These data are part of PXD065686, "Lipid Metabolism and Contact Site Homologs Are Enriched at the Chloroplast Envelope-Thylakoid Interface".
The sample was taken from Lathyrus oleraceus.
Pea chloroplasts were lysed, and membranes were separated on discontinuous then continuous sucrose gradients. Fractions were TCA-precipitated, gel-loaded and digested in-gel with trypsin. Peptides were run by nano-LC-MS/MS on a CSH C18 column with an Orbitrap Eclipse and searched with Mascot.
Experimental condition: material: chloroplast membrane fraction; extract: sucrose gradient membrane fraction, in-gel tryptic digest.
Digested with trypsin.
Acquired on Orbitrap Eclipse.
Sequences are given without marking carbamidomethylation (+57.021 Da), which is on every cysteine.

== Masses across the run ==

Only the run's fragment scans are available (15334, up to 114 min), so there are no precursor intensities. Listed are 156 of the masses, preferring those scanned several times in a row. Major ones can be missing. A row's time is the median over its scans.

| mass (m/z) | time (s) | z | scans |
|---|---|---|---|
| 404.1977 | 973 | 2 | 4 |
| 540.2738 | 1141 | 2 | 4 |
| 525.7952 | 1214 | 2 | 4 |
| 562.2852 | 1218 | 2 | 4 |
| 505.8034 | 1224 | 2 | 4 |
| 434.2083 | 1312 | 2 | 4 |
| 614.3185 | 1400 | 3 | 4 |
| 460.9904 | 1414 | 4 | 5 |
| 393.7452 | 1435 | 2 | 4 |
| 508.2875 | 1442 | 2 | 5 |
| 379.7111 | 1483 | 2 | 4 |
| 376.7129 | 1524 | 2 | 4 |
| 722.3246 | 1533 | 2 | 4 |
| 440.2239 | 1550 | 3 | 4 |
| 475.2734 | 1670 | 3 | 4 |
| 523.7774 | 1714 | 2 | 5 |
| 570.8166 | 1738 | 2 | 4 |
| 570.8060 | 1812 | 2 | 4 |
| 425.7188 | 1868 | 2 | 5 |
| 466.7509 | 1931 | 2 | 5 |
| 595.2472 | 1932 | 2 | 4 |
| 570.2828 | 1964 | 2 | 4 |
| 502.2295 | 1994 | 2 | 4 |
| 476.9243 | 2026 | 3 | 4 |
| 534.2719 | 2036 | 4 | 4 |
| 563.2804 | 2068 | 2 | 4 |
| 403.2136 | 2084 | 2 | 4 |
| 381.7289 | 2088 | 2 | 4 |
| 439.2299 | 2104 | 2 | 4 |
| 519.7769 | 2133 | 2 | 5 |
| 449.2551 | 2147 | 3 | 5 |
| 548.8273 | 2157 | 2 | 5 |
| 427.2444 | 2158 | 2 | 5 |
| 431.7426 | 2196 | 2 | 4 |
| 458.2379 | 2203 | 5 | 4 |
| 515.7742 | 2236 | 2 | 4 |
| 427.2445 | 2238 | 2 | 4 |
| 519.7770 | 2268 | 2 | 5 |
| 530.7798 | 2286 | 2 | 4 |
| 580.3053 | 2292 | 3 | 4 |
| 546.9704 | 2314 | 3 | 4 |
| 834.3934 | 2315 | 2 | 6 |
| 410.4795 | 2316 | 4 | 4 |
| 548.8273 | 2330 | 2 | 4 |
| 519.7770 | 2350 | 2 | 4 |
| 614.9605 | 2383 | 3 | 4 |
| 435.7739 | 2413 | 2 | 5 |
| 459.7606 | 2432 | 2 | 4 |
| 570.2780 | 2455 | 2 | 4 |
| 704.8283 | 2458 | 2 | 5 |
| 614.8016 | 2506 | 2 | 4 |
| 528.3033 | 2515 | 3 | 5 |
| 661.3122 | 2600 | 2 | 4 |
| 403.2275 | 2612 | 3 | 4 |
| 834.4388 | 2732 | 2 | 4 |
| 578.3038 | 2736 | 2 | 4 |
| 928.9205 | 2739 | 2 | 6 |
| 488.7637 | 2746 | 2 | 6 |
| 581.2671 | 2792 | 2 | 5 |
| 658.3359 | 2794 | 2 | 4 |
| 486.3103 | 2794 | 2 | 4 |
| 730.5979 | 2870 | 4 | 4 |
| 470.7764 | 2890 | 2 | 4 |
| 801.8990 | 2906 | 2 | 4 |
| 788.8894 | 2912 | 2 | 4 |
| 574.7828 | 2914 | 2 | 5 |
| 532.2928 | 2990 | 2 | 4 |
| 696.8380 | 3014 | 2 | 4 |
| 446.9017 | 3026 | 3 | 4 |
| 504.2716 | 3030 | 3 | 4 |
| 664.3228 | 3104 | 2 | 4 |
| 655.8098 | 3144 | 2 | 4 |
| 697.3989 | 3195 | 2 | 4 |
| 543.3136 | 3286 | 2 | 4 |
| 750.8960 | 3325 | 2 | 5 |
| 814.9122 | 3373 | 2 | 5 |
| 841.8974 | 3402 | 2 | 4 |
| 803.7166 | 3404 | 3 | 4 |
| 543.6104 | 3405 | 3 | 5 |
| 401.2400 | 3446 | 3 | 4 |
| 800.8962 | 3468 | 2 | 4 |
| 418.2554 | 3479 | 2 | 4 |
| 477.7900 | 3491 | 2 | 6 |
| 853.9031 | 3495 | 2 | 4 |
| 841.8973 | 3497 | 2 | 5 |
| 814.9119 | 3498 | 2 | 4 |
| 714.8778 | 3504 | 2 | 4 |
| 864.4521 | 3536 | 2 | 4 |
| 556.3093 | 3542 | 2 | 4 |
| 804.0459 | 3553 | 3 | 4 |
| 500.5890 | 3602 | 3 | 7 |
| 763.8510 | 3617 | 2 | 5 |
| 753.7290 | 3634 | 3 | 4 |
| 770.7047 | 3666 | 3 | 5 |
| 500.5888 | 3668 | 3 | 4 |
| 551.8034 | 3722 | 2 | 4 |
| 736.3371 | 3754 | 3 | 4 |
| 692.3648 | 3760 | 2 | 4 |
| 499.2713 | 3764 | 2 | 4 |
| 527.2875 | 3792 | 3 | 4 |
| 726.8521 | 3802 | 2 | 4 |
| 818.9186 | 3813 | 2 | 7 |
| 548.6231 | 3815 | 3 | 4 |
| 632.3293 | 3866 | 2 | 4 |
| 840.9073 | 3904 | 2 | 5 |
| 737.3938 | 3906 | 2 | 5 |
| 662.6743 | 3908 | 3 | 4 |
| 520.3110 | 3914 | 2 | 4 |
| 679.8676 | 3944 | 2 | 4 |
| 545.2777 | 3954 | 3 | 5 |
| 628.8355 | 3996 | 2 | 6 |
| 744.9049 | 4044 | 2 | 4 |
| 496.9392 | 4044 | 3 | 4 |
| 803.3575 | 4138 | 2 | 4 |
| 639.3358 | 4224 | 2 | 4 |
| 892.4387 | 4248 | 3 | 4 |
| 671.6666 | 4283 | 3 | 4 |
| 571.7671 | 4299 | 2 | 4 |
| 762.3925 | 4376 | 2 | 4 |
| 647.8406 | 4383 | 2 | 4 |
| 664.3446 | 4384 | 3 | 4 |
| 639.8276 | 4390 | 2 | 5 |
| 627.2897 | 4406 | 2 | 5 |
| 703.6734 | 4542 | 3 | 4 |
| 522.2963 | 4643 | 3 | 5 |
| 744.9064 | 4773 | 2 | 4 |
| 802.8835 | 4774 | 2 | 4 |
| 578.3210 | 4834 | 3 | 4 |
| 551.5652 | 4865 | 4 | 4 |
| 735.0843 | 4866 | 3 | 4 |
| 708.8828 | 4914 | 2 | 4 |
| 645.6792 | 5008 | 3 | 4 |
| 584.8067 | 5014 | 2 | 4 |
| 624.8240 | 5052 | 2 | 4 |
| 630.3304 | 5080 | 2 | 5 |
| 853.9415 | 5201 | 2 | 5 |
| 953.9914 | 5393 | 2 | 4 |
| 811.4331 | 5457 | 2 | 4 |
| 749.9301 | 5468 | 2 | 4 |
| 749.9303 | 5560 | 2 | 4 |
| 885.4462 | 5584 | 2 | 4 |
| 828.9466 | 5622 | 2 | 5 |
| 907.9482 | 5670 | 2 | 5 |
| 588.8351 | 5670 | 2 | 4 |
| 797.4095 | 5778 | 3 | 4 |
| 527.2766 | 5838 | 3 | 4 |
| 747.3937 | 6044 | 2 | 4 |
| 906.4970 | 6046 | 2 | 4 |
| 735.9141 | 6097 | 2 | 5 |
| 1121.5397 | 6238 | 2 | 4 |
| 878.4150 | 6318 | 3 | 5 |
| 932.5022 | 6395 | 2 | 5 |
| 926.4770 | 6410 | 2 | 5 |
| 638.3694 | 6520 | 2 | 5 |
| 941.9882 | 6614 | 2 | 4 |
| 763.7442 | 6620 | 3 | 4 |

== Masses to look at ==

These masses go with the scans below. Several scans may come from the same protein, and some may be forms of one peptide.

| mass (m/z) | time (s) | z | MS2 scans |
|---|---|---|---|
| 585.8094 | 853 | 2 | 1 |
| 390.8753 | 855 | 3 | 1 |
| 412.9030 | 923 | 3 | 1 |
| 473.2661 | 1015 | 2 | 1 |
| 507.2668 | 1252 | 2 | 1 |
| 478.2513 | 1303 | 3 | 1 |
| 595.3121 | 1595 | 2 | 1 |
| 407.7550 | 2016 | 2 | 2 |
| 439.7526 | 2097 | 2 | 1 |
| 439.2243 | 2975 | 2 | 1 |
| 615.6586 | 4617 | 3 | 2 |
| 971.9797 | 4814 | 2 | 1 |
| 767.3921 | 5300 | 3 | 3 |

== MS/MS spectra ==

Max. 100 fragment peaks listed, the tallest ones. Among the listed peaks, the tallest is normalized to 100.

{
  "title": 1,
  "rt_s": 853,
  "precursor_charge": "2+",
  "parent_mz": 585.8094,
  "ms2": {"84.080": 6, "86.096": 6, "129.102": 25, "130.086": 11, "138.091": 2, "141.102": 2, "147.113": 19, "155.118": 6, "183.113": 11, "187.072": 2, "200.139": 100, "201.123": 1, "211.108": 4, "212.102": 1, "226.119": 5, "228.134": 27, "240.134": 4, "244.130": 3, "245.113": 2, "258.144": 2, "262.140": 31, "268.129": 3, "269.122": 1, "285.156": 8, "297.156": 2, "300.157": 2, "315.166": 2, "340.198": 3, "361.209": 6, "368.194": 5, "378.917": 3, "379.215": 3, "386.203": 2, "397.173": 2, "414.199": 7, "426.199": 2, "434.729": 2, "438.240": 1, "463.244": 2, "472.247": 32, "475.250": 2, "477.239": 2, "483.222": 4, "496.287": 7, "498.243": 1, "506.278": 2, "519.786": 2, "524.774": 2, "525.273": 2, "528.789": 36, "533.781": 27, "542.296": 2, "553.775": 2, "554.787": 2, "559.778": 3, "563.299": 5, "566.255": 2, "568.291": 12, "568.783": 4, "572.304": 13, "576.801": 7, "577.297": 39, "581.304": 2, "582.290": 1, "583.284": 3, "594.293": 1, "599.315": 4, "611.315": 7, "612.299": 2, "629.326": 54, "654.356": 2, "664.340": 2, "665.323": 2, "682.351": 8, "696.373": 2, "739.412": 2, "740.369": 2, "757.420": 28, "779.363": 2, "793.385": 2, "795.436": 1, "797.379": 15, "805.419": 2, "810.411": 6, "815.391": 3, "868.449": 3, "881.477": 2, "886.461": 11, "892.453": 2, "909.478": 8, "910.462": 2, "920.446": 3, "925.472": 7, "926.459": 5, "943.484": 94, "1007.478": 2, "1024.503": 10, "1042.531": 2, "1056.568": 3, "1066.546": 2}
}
Marked peaks:
147.113  y1
262.140  y2
361.209  y3
475.250  y4
572.304  y5
629.326  y6
315.166  y6(2+)
757.420  y7
379.215  y7(2+)
886.461  y8
943.484  y9
472.247  y9(2+)
1056.568  y10
528.789  y10(2+)
228.134  b2
285.156  b3
414.199  b4
542.296  b5
599.315  b6
696.373  b7
810.411  b8
909.478  b9
1024.503  b10
129.102  y1-H2O
130.086  y1-NH3
244.130  y2-H2O
245.113  y2-NH3
611.315  y6-H2O
612.299  y6-NH3
739.412  y7-H2O
868.449  y8-H2O
434.729  y8-H2O(2+)
925.472  y9-H2O
926.459  y9-NH3
463.244  y9-H2O(2+)
519.786  y10-H2O(2+)
211.108  b2-NH3
268.129  b3-NH3
397.173  b4-NH3
581.304  b6-H2O
582.290  b6-NH3
793.385  b8-NH3
892.453  b9-NH3
1007.478  b10-NH3
200.139  a2
386.203  a4
576.801  parent-H2O(2+)
577.297  parent-NH3(2+)
187.072  int. GE
212.102  int. PN
240.134  int. EK-H2O
258.144  int. EK
269.122  int. GPN
300.157  int. LGE
368.194  int. GPNV
426.199  int. PNVD
84.080  immonium K-NH3
86.096  immonium L/I
Proposed sequence: NLGEKGPNVDK
Match confidence: confident, 99%
From: Transmembrane protein (KIW84_076746, A0A9D4VZ21)

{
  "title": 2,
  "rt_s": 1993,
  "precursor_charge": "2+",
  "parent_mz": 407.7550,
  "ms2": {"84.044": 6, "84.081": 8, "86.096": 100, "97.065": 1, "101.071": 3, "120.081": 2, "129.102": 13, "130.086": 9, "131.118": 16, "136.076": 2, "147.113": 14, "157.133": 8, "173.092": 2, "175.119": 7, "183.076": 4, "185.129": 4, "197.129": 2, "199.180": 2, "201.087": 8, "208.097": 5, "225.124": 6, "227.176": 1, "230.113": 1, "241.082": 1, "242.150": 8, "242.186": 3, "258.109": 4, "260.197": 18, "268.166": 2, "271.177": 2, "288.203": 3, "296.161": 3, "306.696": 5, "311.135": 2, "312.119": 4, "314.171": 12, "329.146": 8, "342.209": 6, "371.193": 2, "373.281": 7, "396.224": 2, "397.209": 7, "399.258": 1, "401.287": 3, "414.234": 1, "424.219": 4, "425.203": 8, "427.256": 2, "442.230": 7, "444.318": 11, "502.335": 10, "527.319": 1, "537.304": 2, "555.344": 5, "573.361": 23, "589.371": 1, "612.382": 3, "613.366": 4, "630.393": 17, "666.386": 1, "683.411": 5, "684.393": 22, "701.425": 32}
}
Marked peaks:
147.113  y1
260.197  y2
373.281  y3
444.318  y4
573.361  y5
701.425  y6
242.150  b2
371.193  b3
442.230  b4
129.102  y1-H2O
130.086  y1-NH3
242.186  y2-H2O
683.411  y6-H2O
684.393  y6-NH3
342.209  y6-H2O(2+)
225.124  b2-NH3
424.219  b4-H2O
425.203  b4-NH3
537.304  b5-H2O
173.092  int. EA-CO
183.076  int. EA-H2O
199.180  int. LL-CO
201.087  int. EA
227.176  int. LL
230.113  int. QE-CO
258.109  int. QE
296.161  int. EAL-H2O
311.135  int. QEA-H2O
314.171  int. EAL
329.146  int. QEA
427.256  int. EALL
84.044  immonium E-H2O
84.081  immonium K-NH3
86.096  immonium L/I
101.071  immonium Q
Proposed sequence: LQEALLK
Match confidence: confident, 99%
From: Peptidoglycan binding-like domain-containing protein (KIW84_063795, A0A9D4WB05)
Another precursor seems to contribute: IAQTLLR, charge 2, m/z 407.76; its peaks: y1 175.119, b2 185.129, y2 288.203, y3 401.287, b4 414.234, y4 502.335, b5 527.319, y5 630.393

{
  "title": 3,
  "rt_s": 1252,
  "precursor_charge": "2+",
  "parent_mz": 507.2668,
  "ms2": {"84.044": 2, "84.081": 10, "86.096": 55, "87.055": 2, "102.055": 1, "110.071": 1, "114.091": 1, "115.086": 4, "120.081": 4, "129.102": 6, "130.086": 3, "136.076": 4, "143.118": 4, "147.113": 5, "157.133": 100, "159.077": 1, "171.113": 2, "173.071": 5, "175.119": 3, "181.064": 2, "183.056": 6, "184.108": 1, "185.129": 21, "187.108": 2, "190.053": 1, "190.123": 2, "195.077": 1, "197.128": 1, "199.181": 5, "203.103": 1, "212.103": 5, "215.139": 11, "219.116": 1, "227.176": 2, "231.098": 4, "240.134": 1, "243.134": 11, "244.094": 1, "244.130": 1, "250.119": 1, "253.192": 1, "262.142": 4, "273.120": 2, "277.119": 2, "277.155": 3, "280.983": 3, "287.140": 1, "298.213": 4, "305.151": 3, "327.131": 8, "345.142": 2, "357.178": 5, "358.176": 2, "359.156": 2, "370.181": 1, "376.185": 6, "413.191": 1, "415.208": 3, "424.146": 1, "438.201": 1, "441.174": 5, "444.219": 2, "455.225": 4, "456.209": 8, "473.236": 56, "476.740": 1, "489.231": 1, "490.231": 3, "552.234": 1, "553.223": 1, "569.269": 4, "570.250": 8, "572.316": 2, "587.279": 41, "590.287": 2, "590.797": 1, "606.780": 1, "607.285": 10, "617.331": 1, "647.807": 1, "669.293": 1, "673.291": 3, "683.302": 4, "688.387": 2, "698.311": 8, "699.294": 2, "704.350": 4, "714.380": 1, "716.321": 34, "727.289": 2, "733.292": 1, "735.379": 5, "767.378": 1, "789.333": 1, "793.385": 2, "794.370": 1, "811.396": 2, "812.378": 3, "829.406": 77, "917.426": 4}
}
Marked peaks:
147.113  y1
262.142  y2
376.185  y3
473.236  y4
587.279  y5
716.321  y6
829.406  y7
415.208  y7(2+)
185.129  b2
298.213  b3
129.102  y1-H2O
130.086  y1-NH3
244.130  y2-H2O
358.176  y3-H2O
359.156  y3-NH3
455.225  y4-H2O
456.209  y4-NH3
569.269  y5-H2O
570.250  y5-NH3
698.311  y6-H2O
699.294  y6-NH3
811.396  y7-H2O
812.378  y7-NH3
157.133  a2
184.108  int. NP-CO
199.181  int. IL-CO
212.103  int. NP
215.139  int. LE-CO
227.176  int. IL
243.134  int. LE
244.094  int. EN
327.131  int. PND
357.178  int. LEN
441.174  int. NPND
84.044  immonium E-H2O
84.081  immonium K-NH3
86.096  immonium L/I
87.055  immonium N
102.055  immonium E
Proposed sequence: AILENPNDK
Match confidence: confident, 99%
From: cytochrome-b5 reductase (KIW84_032865, A0A9D4XYP2)

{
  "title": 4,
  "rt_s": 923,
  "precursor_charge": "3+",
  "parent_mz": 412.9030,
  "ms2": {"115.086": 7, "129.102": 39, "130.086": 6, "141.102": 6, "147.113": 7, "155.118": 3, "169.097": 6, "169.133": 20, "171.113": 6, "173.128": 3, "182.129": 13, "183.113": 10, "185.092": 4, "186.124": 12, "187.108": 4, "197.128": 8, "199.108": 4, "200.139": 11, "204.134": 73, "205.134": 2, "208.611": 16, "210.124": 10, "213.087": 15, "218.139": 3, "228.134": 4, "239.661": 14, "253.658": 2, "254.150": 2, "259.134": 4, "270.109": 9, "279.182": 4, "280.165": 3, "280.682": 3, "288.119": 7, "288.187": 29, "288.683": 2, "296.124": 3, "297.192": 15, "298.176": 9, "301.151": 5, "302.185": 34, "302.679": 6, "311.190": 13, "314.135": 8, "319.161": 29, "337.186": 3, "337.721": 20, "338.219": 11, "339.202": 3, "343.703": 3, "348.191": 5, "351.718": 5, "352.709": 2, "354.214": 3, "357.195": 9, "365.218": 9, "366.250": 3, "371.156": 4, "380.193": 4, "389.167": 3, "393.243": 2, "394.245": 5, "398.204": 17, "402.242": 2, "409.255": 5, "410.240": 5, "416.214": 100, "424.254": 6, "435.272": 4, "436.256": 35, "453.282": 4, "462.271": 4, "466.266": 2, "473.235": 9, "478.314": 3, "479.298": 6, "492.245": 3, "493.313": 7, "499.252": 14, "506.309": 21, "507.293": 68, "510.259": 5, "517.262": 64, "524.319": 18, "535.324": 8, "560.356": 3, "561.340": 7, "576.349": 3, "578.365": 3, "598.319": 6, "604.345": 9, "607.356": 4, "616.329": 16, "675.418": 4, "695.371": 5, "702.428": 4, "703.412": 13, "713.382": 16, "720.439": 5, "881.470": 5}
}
Marked peaks:
147.113  y1
204.134  y2
319.161  y3
416.214  y4
208.611  y4(2+)
517.262  y5
259.134  y5(2+)
616.329  y6
713.382  y7
357.195  y7(2+)
881.470  y9
228.134  b2
453.282  b4
524.319  b5
311.190  b6(2+)
720.439  b7
129.102  y1-H2O
130.086  y1-NH3
186.124  y2-H2O
187.108  y2-NH3
301.151  y3-H2O
398.204  y4-H2O
499.252  y5-H2O
598.319  y6-H2O
695.371  y7-H2O
348.191  y7-H2O(2+)
210.124  b2-H2O
338.219  b3-H2O
339.202  b3-NH3
435.272  b4-H2O
436.256  b4-NH3
218.139  b4-H2O(2+)
506.309  b5-H2O
507.293  b5-NH3
253.658  b5-H2O(2+)
254.150  b5-NH3(2+)
604.345  b6-NH3
302.185  b6-H2O(2+)
302.679  b6-NH3(2+)
702.428  b7-H2O
703.412  b7-NH3
351.718  b7-H2O(2+)
402.242  b8-H2O(2+)
200.139  a2
141.102  int. PA-CO
169.097  int. PA
169.133  int. PV-CO
171.113  int. TP-CO
185.092  int. PD-CO
197.128  int. PV
199.108  int. TP
213.087  int. PD
270.109  int. PDG
280.165  int. PVT-H2O
296.124  int. TPD-H2O
297.192  int. KPA
298.176  int. PVT
314.135  int. TPD
365.218  int. PAPV
371.156  int. TPDG
394.245  int. KPAP
466.266  int. PAPVT
510.259  int. PVTPD
Proposed sequence: QVKPAPVTPDGK
Match confidence: confident, 99%
From: Uncharacterized protein (KIW84_030090, A0A9D5AYX4)

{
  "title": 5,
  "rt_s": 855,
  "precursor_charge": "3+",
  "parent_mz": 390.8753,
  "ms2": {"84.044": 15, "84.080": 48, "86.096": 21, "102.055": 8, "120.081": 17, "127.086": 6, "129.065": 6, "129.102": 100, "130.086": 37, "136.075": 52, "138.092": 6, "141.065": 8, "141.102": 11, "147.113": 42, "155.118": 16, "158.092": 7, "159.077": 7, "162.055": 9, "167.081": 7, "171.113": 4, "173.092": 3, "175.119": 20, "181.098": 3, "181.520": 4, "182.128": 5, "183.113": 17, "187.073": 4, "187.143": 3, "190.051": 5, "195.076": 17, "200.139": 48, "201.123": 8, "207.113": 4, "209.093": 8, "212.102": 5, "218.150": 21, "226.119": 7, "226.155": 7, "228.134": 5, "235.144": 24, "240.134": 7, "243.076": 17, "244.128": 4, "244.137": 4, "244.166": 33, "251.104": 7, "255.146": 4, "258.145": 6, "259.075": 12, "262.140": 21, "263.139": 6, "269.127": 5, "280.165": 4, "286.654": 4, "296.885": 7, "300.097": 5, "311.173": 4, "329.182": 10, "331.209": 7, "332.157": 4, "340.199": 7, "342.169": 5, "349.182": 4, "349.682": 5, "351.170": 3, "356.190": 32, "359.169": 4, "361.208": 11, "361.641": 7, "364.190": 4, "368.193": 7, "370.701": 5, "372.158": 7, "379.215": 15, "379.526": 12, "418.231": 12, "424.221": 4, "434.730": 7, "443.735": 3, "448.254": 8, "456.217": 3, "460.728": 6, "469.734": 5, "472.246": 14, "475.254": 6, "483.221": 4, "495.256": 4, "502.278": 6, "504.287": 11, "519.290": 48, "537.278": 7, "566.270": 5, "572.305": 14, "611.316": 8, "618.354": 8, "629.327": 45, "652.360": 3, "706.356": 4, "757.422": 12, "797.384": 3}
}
Same neutral mass as scan 1, at another charge and at about the same time. The peaks in common include that scan's y2, y3, y4, y5, y6, y7, y7(2+) and y9(2+).
Marked peaks:
147.113  y1
262.140  y2
361.208  y3
475.254  y4
572.305  y5
286.654  y5(2+)
629.327  y6
757.422  y7
379.215  y7(2+)
443.735  y8(2+)
472.246  y9(2+)
228.134  b2
129.102  y1-H2O
130.086  y1-NH3
244.128  y2-H2O
611.316  y6-H2O
370.701  y7-NH3(2+)
434.730  y8-H2O(2+)
263.139  b5-NH3(2+)
200.139  a2
269.127  int. GPN
311.173  int. PNV
368.193  int. GPNV
84.044  immonium E-H2O
84.080  immonium K-NH3
86.096  immonium L/I
102.055  immonium E
Proposed sequence: NLGEKGPNVDK
Match confidence: confident, 99%
From: Transmembrane protein (KIW84_076746, A0A9D4VZ21)
Another precursor seems to contribute: YVAVSSR, charge 2, m/z 391.21; its peaks: y1 175.119, y3 349.182, y4 448.254, y5 519.290, y6 618.354

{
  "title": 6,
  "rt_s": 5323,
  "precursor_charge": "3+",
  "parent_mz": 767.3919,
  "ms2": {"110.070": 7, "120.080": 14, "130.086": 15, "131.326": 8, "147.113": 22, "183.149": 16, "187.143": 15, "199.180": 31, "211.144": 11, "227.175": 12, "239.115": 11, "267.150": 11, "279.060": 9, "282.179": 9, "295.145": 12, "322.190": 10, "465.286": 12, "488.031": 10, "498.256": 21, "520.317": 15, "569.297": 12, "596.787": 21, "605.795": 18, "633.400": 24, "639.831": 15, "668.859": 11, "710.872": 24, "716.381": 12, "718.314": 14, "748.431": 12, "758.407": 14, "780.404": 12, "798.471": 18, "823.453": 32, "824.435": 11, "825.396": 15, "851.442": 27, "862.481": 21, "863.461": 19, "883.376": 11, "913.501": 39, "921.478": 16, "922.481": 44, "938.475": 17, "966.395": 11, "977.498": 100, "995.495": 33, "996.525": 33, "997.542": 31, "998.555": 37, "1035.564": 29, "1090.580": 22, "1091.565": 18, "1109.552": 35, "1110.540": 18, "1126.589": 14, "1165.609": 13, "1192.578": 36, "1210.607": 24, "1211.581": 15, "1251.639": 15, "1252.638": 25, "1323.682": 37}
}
Marked peaks: -
Proposed sequence: unknown
Several fragments fit a peptide of similar m/z: IITHPNFNGNTLDNDIM(ox)LIK, charge 3, m/z 767.06; its peaks: y1 147.113, b2 227.175, y4 520.317, y5 633.400, y6 748.431, y8 977.498, y9 1090.580

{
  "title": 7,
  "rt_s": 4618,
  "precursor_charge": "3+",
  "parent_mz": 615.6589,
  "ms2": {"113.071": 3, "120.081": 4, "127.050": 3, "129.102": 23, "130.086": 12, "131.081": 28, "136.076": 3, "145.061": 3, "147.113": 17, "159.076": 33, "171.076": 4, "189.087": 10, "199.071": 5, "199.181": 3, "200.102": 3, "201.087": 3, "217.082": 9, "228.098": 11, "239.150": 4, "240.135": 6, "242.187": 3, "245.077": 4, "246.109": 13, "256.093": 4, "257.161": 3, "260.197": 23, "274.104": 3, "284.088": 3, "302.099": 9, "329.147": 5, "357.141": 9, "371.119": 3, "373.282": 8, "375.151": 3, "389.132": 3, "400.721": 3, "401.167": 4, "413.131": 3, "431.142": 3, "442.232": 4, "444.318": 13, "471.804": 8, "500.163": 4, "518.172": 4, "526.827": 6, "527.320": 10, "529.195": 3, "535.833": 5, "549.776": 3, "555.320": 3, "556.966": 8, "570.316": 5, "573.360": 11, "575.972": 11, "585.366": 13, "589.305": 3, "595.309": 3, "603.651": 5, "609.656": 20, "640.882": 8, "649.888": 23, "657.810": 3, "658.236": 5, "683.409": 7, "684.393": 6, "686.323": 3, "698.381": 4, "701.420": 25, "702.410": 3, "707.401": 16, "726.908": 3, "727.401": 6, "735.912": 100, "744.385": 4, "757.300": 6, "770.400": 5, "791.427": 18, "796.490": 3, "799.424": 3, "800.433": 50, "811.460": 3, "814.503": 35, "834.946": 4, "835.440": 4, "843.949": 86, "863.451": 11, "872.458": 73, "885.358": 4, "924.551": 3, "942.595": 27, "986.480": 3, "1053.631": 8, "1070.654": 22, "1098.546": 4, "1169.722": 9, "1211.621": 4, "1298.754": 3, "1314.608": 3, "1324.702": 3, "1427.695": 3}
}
Relative to scan 2, this peptide measures about 1030.46 Da heavier. Shared peaks include that scan's y1, y2, y3, y4, y5 and y6.
Marked peaks:
147.113  y1
260.197  y2
373.282  y3
444.318  y4
573.360  y5
701.420  y6
814.503  y7
942.595  y8
471.804  y8(2+)
1070.654  y9
535.833  y9(2+)
1169.722  y10
585.366  y10(2+)
649.888  y11(2+)
707.401  y12(2+)
735.912  y13(2+)
800.433  y14(2+)
843.949  y15(2+)
872.458  y16(2+)
159.076  b2
246.109  b3
375.151  b4
129.102  y1-H2O
130.086  y1-NH3
242.187  y2-H2O
683.409  y6-H2O
684.393  y6-NH3
796.490  y7-H2O
1053.631  y9-NH3
526.827  y9-H2O(2+)
527.320  y9-NH3(2+)
640.882  y11-H2O(2+)
726.908  y13-H2O(2+)
727.401  y13-NH3(2+)
791.427  y14-H2O(2+)
834.946  y15-H2O(2+)
835.440  y15-NH3(2+)
863.451  y16-H2O(2+)
228.098  b3-H2O
357.141  b4-H2O
658.236  b7-H2O
757.300  b8-H2O
885.358  b9-H2O
131.081  a2
609.656  parent-H2O(3+)
127.050  int. GS-H2O
145.061  int. GS
189.087  int. SE-CO
199.071  int. SE-H2O
201.087  int. EA
217.082  int. SE
245.077  int. DE
256.093  int. GSE-H2O
257.161  int. QK
274.104  int. GSE
284.088  int. EGD-H2O
302.099  int. EGD
329.147  int. QEA
389.132  int. SEGD
401.167  int. GDEV
431.142  int. EGDE
442.232  int. LQEA
Proposed sequence: TGSEGDEVQKLQEALLK
Match confidence: confident, 99%
From: Peptidoglycan binding-like domain-containing protein (KIW84_063795, A0A9D4WB05)

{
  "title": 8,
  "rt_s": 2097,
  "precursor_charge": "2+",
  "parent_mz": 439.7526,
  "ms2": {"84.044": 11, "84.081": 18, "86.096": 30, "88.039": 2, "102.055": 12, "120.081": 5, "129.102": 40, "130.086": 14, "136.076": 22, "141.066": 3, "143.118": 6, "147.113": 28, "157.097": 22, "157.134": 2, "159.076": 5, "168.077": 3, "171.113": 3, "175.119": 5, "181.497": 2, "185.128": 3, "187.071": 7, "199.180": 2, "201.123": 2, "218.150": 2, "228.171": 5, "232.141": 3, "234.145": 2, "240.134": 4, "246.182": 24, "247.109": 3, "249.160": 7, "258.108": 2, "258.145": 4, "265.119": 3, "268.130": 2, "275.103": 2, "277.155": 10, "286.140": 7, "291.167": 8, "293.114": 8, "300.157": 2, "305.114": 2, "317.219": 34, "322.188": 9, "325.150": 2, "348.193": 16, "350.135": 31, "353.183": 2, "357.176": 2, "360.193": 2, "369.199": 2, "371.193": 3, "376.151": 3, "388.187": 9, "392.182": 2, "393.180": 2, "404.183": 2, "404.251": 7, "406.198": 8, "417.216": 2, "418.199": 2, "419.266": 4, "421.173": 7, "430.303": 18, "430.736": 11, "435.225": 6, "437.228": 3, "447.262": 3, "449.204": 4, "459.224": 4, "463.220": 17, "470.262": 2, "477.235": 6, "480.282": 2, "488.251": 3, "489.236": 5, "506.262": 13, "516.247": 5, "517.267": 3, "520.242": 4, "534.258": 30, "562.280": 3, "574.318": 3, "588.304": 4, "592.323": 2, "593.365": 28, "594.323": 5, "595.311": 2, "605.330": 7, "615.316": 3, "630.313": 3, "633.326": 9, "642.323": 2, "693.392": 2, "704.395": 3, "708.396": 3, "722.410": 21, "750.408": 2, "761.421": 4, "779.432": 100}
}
Marked peaks:
147.113  y1
246.182  y2
317.219  y3
430.303  y4
593.365  y5
722.410  y6
779.432  y7
157.097  b2
286.140  b3
449.204  b4
633.326  b6
130.086  y1-NH3
228.171  y2-H2O
704.395  y6-H2O
761.421  y7-H2O
268.130  b3-H2O
615.316  b6-H2O
129.102  a2
258.145  a3
605.330  a6
143.118  int. AV-CO
157.134  int. LA-CO
159.076  int. GE-CO
171.113  int. AV
185.128  int. LA
187.071  int. GE
249.160  int. YL-CO
265.119  int. EY-CO
275.103  int. EY-H2O
277.155  int. YL
293.114  int. EY
348.193  int. YLA
350.135  int. GEY
388.187  int. EYL-H2O
406.198  int. EYL
447.262  int. YLAV
463.220  int. GEYL
477.235  int. EYLA
84.044  immonium E-H2O
84.081  immonium K-NH3
86.096  immonium L/I
102.055  immonium E
136.076  immonium Y
Proposed sequence: VGEYLAVK
Match confidence: confident, 99%
From: cytochrome-b5 reductase (KIW84_032865, A0A9D4XYP2)

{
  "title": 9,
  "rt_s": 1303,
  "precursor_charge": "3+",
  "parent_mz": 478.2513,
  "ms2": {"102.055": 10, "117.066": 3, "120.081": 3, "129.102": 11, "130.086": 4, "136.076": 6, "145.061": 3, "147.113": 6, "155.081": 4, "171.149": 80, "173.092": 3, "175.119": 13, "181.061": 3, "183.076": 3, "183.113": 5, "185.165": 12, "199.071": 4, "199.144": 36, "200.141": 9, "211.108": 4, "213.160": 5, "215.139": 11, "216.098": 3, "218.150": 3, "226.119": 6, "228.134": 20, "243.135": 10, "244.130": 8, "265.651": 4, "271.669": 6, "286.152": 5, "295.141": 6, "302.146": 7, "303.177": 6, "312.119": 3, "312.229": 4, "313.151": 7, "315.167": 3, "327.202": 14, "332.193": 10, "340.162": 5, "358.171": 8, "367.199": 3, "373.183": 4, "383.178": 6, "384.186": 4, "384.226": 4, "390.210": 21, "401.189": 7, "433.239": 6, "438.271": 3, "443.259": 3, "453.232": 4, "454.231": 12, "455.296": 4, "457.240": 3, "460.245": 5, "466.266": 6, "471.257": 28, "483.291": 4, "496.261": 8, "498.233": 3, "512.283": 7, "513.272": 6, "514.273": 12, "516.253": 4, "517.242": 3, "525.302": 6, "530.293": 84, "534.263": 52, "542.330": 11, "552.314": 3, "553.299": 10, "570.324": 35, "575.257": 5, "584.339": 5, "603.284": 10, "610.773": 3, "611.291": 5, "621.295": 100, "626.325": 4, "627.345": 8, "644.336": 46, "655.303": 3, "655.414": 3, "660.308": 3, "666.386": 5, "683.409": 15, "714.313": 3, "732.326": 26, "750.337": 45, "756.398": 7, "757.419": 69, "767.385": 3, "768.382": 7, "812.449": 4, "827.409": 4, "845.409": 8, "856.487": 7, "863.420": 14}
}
Marked peaks:
175.119  y1
303.177  y2
390.210  y3
534.263  y5
621.295  y6
750.337  y7
863.420  y8
244.130  b2
358.171  b3
471.257  b4
570.324  b5
683.409  b6
812.449  b7
286.152  y2-NH3
373.183  y3-NH3
516.253  y5-H2O
517.242  y5-NH3
603.284  y6-H2O
302.146  y6-H2O(2+)
732.326  y7-H2O
845.409  y8-H2O
226.119  b2-H2O
340.162  b3-H2O
454.231  b4-NH3
552.314  b5-H2O
553.299  b5-NH3
666.386  b6-NH3
443.259  a4
542.330  a5
655.414  a6
327.202  int. NLV
455.296  int. KNLV
102.055  immonium E
Proposed sequence: DKNLVLESGSSQR
Match confidence: confident, 99%
From: Peptidoglycan binding-like domain-containing protein (KIW84_063795, A0A9D4WB05)
Another precursor seems to contribute: VVINPTNAK, charge 2, m/z 478.28; its peaks: y1 147.113, b2 199.144, y2 218.150, b3 312.229, y3 332.193, y4 433.239, y5 530.293, y6 644.336, y7 757.419, y8 856.487

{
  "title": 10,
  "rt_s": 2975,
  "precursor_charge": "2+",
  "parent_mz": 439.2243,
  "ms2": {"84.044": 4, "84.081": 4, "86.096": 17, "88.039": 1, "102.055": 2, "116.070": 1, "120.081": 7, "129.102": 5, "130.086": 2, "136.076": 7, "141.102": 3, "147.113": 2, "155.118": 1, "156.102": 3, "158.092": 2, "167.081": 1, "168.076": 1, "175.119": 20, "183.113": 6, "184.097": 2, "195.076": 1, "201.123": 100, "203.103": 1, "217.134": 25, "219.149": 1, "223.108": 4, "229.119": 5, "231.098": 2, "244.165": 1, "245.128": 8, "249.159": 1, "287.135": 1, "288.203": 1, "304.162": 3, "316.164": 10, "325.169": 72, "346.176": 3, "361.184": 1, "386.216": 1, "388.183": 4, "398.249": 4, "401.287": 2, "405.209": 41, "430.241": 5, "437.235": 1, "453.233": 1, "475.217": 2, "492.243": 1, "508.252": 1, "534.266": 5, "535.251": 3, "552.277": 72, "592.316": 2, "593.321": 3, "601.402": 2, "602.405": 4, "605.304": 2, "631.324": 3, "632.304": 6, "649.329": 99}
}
Marked peaks:
175.119  y1
304.162  y2
405.209  y3
552.277  y4
649.329  y5
325.169  y5(2+)
229.119  b2
158.092  y1-NH3
287.135  y2-NH3
388.183  y3-NH3
534.266  y4-H2O
535.251  y4-NH3
631.324  y5-H2O
632.304  y5-NH3
316.164  y5-H2O(2+)
88.039  a1
201.123  a2
203.103  int. TE-CO
217.134  int. PF-CO
231.098  int. TE
245.128  int. PF
346.176  int. PFT
475.217  int. PFTE
84.044  immonium E-H2O
86.096  immonium L/I
102.055  immonium E
120.081  immonium F
Proposed sequence: DLPFTER
Match confidence: confident, 99%
From: coproporphyrinogen oxidase (KIW84_020037, A0A9D4Y9E5)

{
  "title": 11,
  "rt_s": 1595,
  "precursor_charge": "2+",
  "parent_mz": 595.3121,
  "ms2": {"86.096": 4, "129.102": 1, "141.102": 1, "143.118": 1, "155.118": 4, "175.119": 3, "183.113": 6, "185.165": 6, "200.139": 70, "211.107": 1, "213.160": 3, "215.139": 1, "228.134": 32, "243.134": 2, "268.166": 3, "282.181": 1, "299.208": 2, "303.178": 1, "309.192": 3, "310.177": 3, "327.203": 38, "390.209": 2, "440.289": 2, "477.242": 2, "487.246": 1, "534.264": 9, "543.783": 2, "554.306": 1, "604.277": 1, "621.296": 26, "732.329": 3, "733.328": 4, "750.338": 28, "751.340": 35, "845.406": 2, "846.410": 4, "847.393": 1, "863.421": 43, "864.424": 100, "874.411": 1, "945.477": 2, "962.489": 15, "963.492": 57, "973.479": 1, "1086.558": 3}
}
Relative to scan 9, the neutral mass is about 243.12 Da lighter. Shared peaks include that scan's y1, y2, y3, y5, y6, y7 and y8. Shifted by that mass: that scan's b4 to 228.134 (b2 here), b5 to 327.203 (b3 here), b6 to 440.289 (b4 here).
Marked peaks:
175.119  y1
303.178  y2
390.209  y3
477.242  y4
534.264  y5
621.296  y6
750.338  y7
863.421  y8
962.489  y9
228.134  b2
327.203  b3
440.289  b4
732.329  y7-H2O
845.406  y8-H2O
211.107  b2-NH3
309.192  b3-H2O
310.177  b3-NH3
200.139  a2
299.208  a3
185.165  int. LV-CO
213.160  int. LV
215.139  int. LE-CO
243.134  int. LE
86.096  immonium L/I
Proposed sequence: NLVLESGSSQR
Match confidence: confident, 99%
From: Peptidoglycan binding-like domain-containing protein (KIW84_063795, A0A9D4WB05)

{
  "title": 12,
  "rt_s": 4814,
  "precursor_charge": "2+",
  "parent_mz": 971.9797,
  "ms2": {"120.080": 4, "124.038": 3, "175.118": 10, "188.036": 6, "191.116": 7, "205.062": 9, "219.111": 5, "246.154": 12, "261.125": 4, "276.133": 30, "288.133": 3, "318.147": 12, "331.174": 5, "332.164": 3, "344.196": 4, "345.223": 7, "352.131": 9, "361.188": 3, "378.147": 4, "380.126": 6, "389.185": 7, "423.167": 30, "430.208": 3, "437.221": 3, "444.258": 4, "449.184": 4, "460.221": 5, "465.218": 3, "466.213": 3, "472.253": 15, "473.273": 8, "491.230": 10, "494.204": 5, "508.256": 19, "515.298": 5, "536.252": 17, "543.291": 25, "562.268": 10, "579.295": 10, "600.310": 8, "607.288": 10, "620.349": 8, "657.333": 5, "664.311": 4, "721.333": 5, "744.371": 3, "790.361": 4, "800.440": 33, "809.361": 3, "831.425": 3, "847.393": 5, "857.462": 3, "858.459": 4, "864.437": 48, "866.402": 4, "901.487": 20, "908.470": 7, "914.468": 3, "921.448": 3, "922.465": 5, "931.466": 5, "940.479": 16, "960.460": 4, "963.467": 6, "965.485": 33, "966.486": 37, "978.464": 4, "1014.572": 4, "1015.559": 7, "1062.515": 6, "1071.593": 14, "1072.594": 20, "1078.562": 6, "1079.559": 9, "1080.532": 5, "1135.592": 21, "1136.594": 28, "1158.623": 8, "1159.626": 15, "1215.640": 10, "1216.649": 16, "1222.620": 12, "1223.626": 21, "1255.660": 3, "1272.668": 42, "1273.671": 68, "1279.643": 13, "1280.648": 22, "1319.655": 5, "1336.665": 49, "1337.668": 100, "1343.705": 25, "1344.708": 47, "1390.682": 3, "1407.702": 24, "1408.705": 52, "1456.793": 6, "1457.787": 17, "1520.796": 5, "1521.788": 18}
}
Marked peaks:
175.118  y1
246.154  y2
345.223  y3
620.349  y5
864.437  y7
965.485  y8
1078.562  y9
1135.592  y10
1222.620  y11
1279.643  y12
1336.665  y13
1407.702  y14
1520.796  y15
219.111  b2
276.133  b3
423.167  b4
536.252  b5
607.288  b6
664.311  b7
721.333  b8
978.464  b11
800.440  y7-CH4SO
901.487  y8-CH4SO
1014.572  y9-CH4SO
1071.593  y10-CH4SO
1158.623  y11-CH4SO
1215.640  y12-CH4SO
1272.668  y13-CH4SO
1343.705  y14-CH4SO
1390.682  y14-NH3
1456.793  y15-CH4SO
472.253  b5-CH4SO
543.291  b6-CH4SO
600.310  b7-CH4SO
657.333  b8-CH4SO
790.361  b9-H2O
914.468  b11-CH4SO
960.460  b11-H2O
191.116  a2
508.256  a5
579.295  a6
963.467  parent-NH3(2+)
318.147  int. GM(ox)L
332.164  int. M(ox)LA
352.131  int. FGM(ox)
389.185  int. GM(ox)LA
465.218  int. FGM(ox)L
120.080  immonium F
966.486  y8+i
1136.594  y10+i
Proposed sequence: AFGM(ox)LAGGSGITPM(ox)FQVAR
Match confidence: confident, 99%
From: cytochrome-b5 reductase (KIW84_032865, A0A9D4XYP2)

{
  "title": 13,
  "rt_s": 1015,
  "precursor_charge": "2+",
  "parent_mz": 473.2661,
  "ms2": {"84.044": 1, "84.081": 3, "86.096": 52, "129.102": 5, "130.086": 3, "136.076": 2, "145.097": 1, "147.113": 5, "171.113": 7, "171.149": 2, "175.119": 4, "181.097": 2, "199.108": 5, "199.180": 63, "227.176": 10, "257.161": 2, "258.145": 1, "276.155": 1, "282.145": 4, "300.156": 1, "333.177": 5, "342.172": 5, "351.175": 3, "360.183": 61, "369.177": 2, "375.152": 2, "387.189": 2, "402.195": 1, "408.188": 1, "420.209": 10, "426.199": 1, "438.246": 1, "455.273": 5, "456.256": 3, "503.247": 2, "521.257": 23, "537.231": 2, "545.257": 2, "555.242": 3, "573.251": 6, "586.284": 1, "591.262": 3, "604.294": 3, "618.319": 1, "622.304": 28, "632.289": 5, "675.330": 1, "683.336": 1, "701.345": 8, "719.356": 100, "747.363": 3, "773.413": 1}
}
Marked peaks:
147.113  y1
276.155  y2
333.177  y3
420.209  y4
521.257  y5
622.304  y6
719.356  y7
360.183  y7(2+)
227.176  b2
129.102  y1-H2O
130.086  y1-NH3
258.145  y2-H2O
402.195  y4-H2O
503.247  y5-H2O
604.294  y6-H2O
701.345  y7-H2O
351.175  y7-H2O(2+)
199.180  a2
171.113  int. PT-CO
181.097  int. PT-H2O
199.108  int. PT
282.145  int. PTT-H2O
300.156  int. PTT
375.152  int. TSGE
387.189  int. PTTS
573.251  int. PTTSGE
84.044  immonium E-H2O
84.081  immonium K-NH3
86.096  immonium L/I
Proposed sequence: IIPTTSGEK
Match confidence: confident, 99%
From: Photosystem I assembly protein Ycf3 (ycf3, D5MAH0)

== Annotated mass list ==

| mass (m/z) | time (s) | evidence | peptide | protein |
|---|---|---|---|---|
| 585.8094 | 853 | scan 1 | NLGEKGPNVDK | Transmembrane protein (A0A9D4VZ21) |
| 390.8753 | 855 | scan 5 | NLGEKGPNVDK | Transmembrane protein (A0A9D4VZ21) |
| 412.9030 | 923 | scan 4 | QVKPAPVTPDGK | Uncharacterized protein (A0A9D5AYX4) |
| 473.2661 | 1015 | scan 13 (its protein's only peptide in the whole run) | IIPTTSGEK | ycf3 (rests on one peptide) |
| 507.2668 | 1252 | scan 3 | AILENPNDK | cytochrome-b5 reductase (A0A9D4XYP2) |
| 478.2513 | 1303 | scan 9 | DKNLVLESGSSQR | Peptidoglycan binding-like domain-containing protein (A0A9D4WB05) |
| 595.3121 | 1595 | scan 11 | NLVLESGSSQR | Peptidoglycan binding-like domain-containing protein (A0A9D4WB05) |
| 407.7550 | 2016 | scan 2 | LQEALLK | Peptidoglycan binding-like domain-containing protein (A0A9D4WB05) |
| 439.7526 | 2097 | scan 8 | VGEYLAVK | cytochrome-b5 reductase (A0A9D4XYP2) |
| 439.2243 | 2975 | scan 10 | DLPFTER | coproporphyrinogen oxidase (A0A9D4Y9E5) |
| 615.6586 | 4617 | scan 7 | TGSEGDEVQKLQEALLK | Peptidoglycan binding-like domain-containing protein (A0A9D4WB05) |
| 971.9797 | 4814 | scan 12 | AFGM(ox)LAGGSGITPM(ox)FQVAR | cytochrome-b5 reductase (A0A9D4XYP2) |
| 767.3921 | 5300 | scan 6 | no label | - |

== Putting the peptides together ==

- Scans 2, 7, 9 and 11: 4 peptides of Peptidoglycan binding-like domain-containing protein (KIW84_063795, A0A9D4WB05). These scans cover residues 127-139 and 180-196 of its 390 residues.
- Scans 3, 8 and 12: 3 peptides of cytochrome-b5 reductase (KIW84_032865, A0A9D4XYP2). These scans cover residues 130-137 and 152-179 of its 278 residues.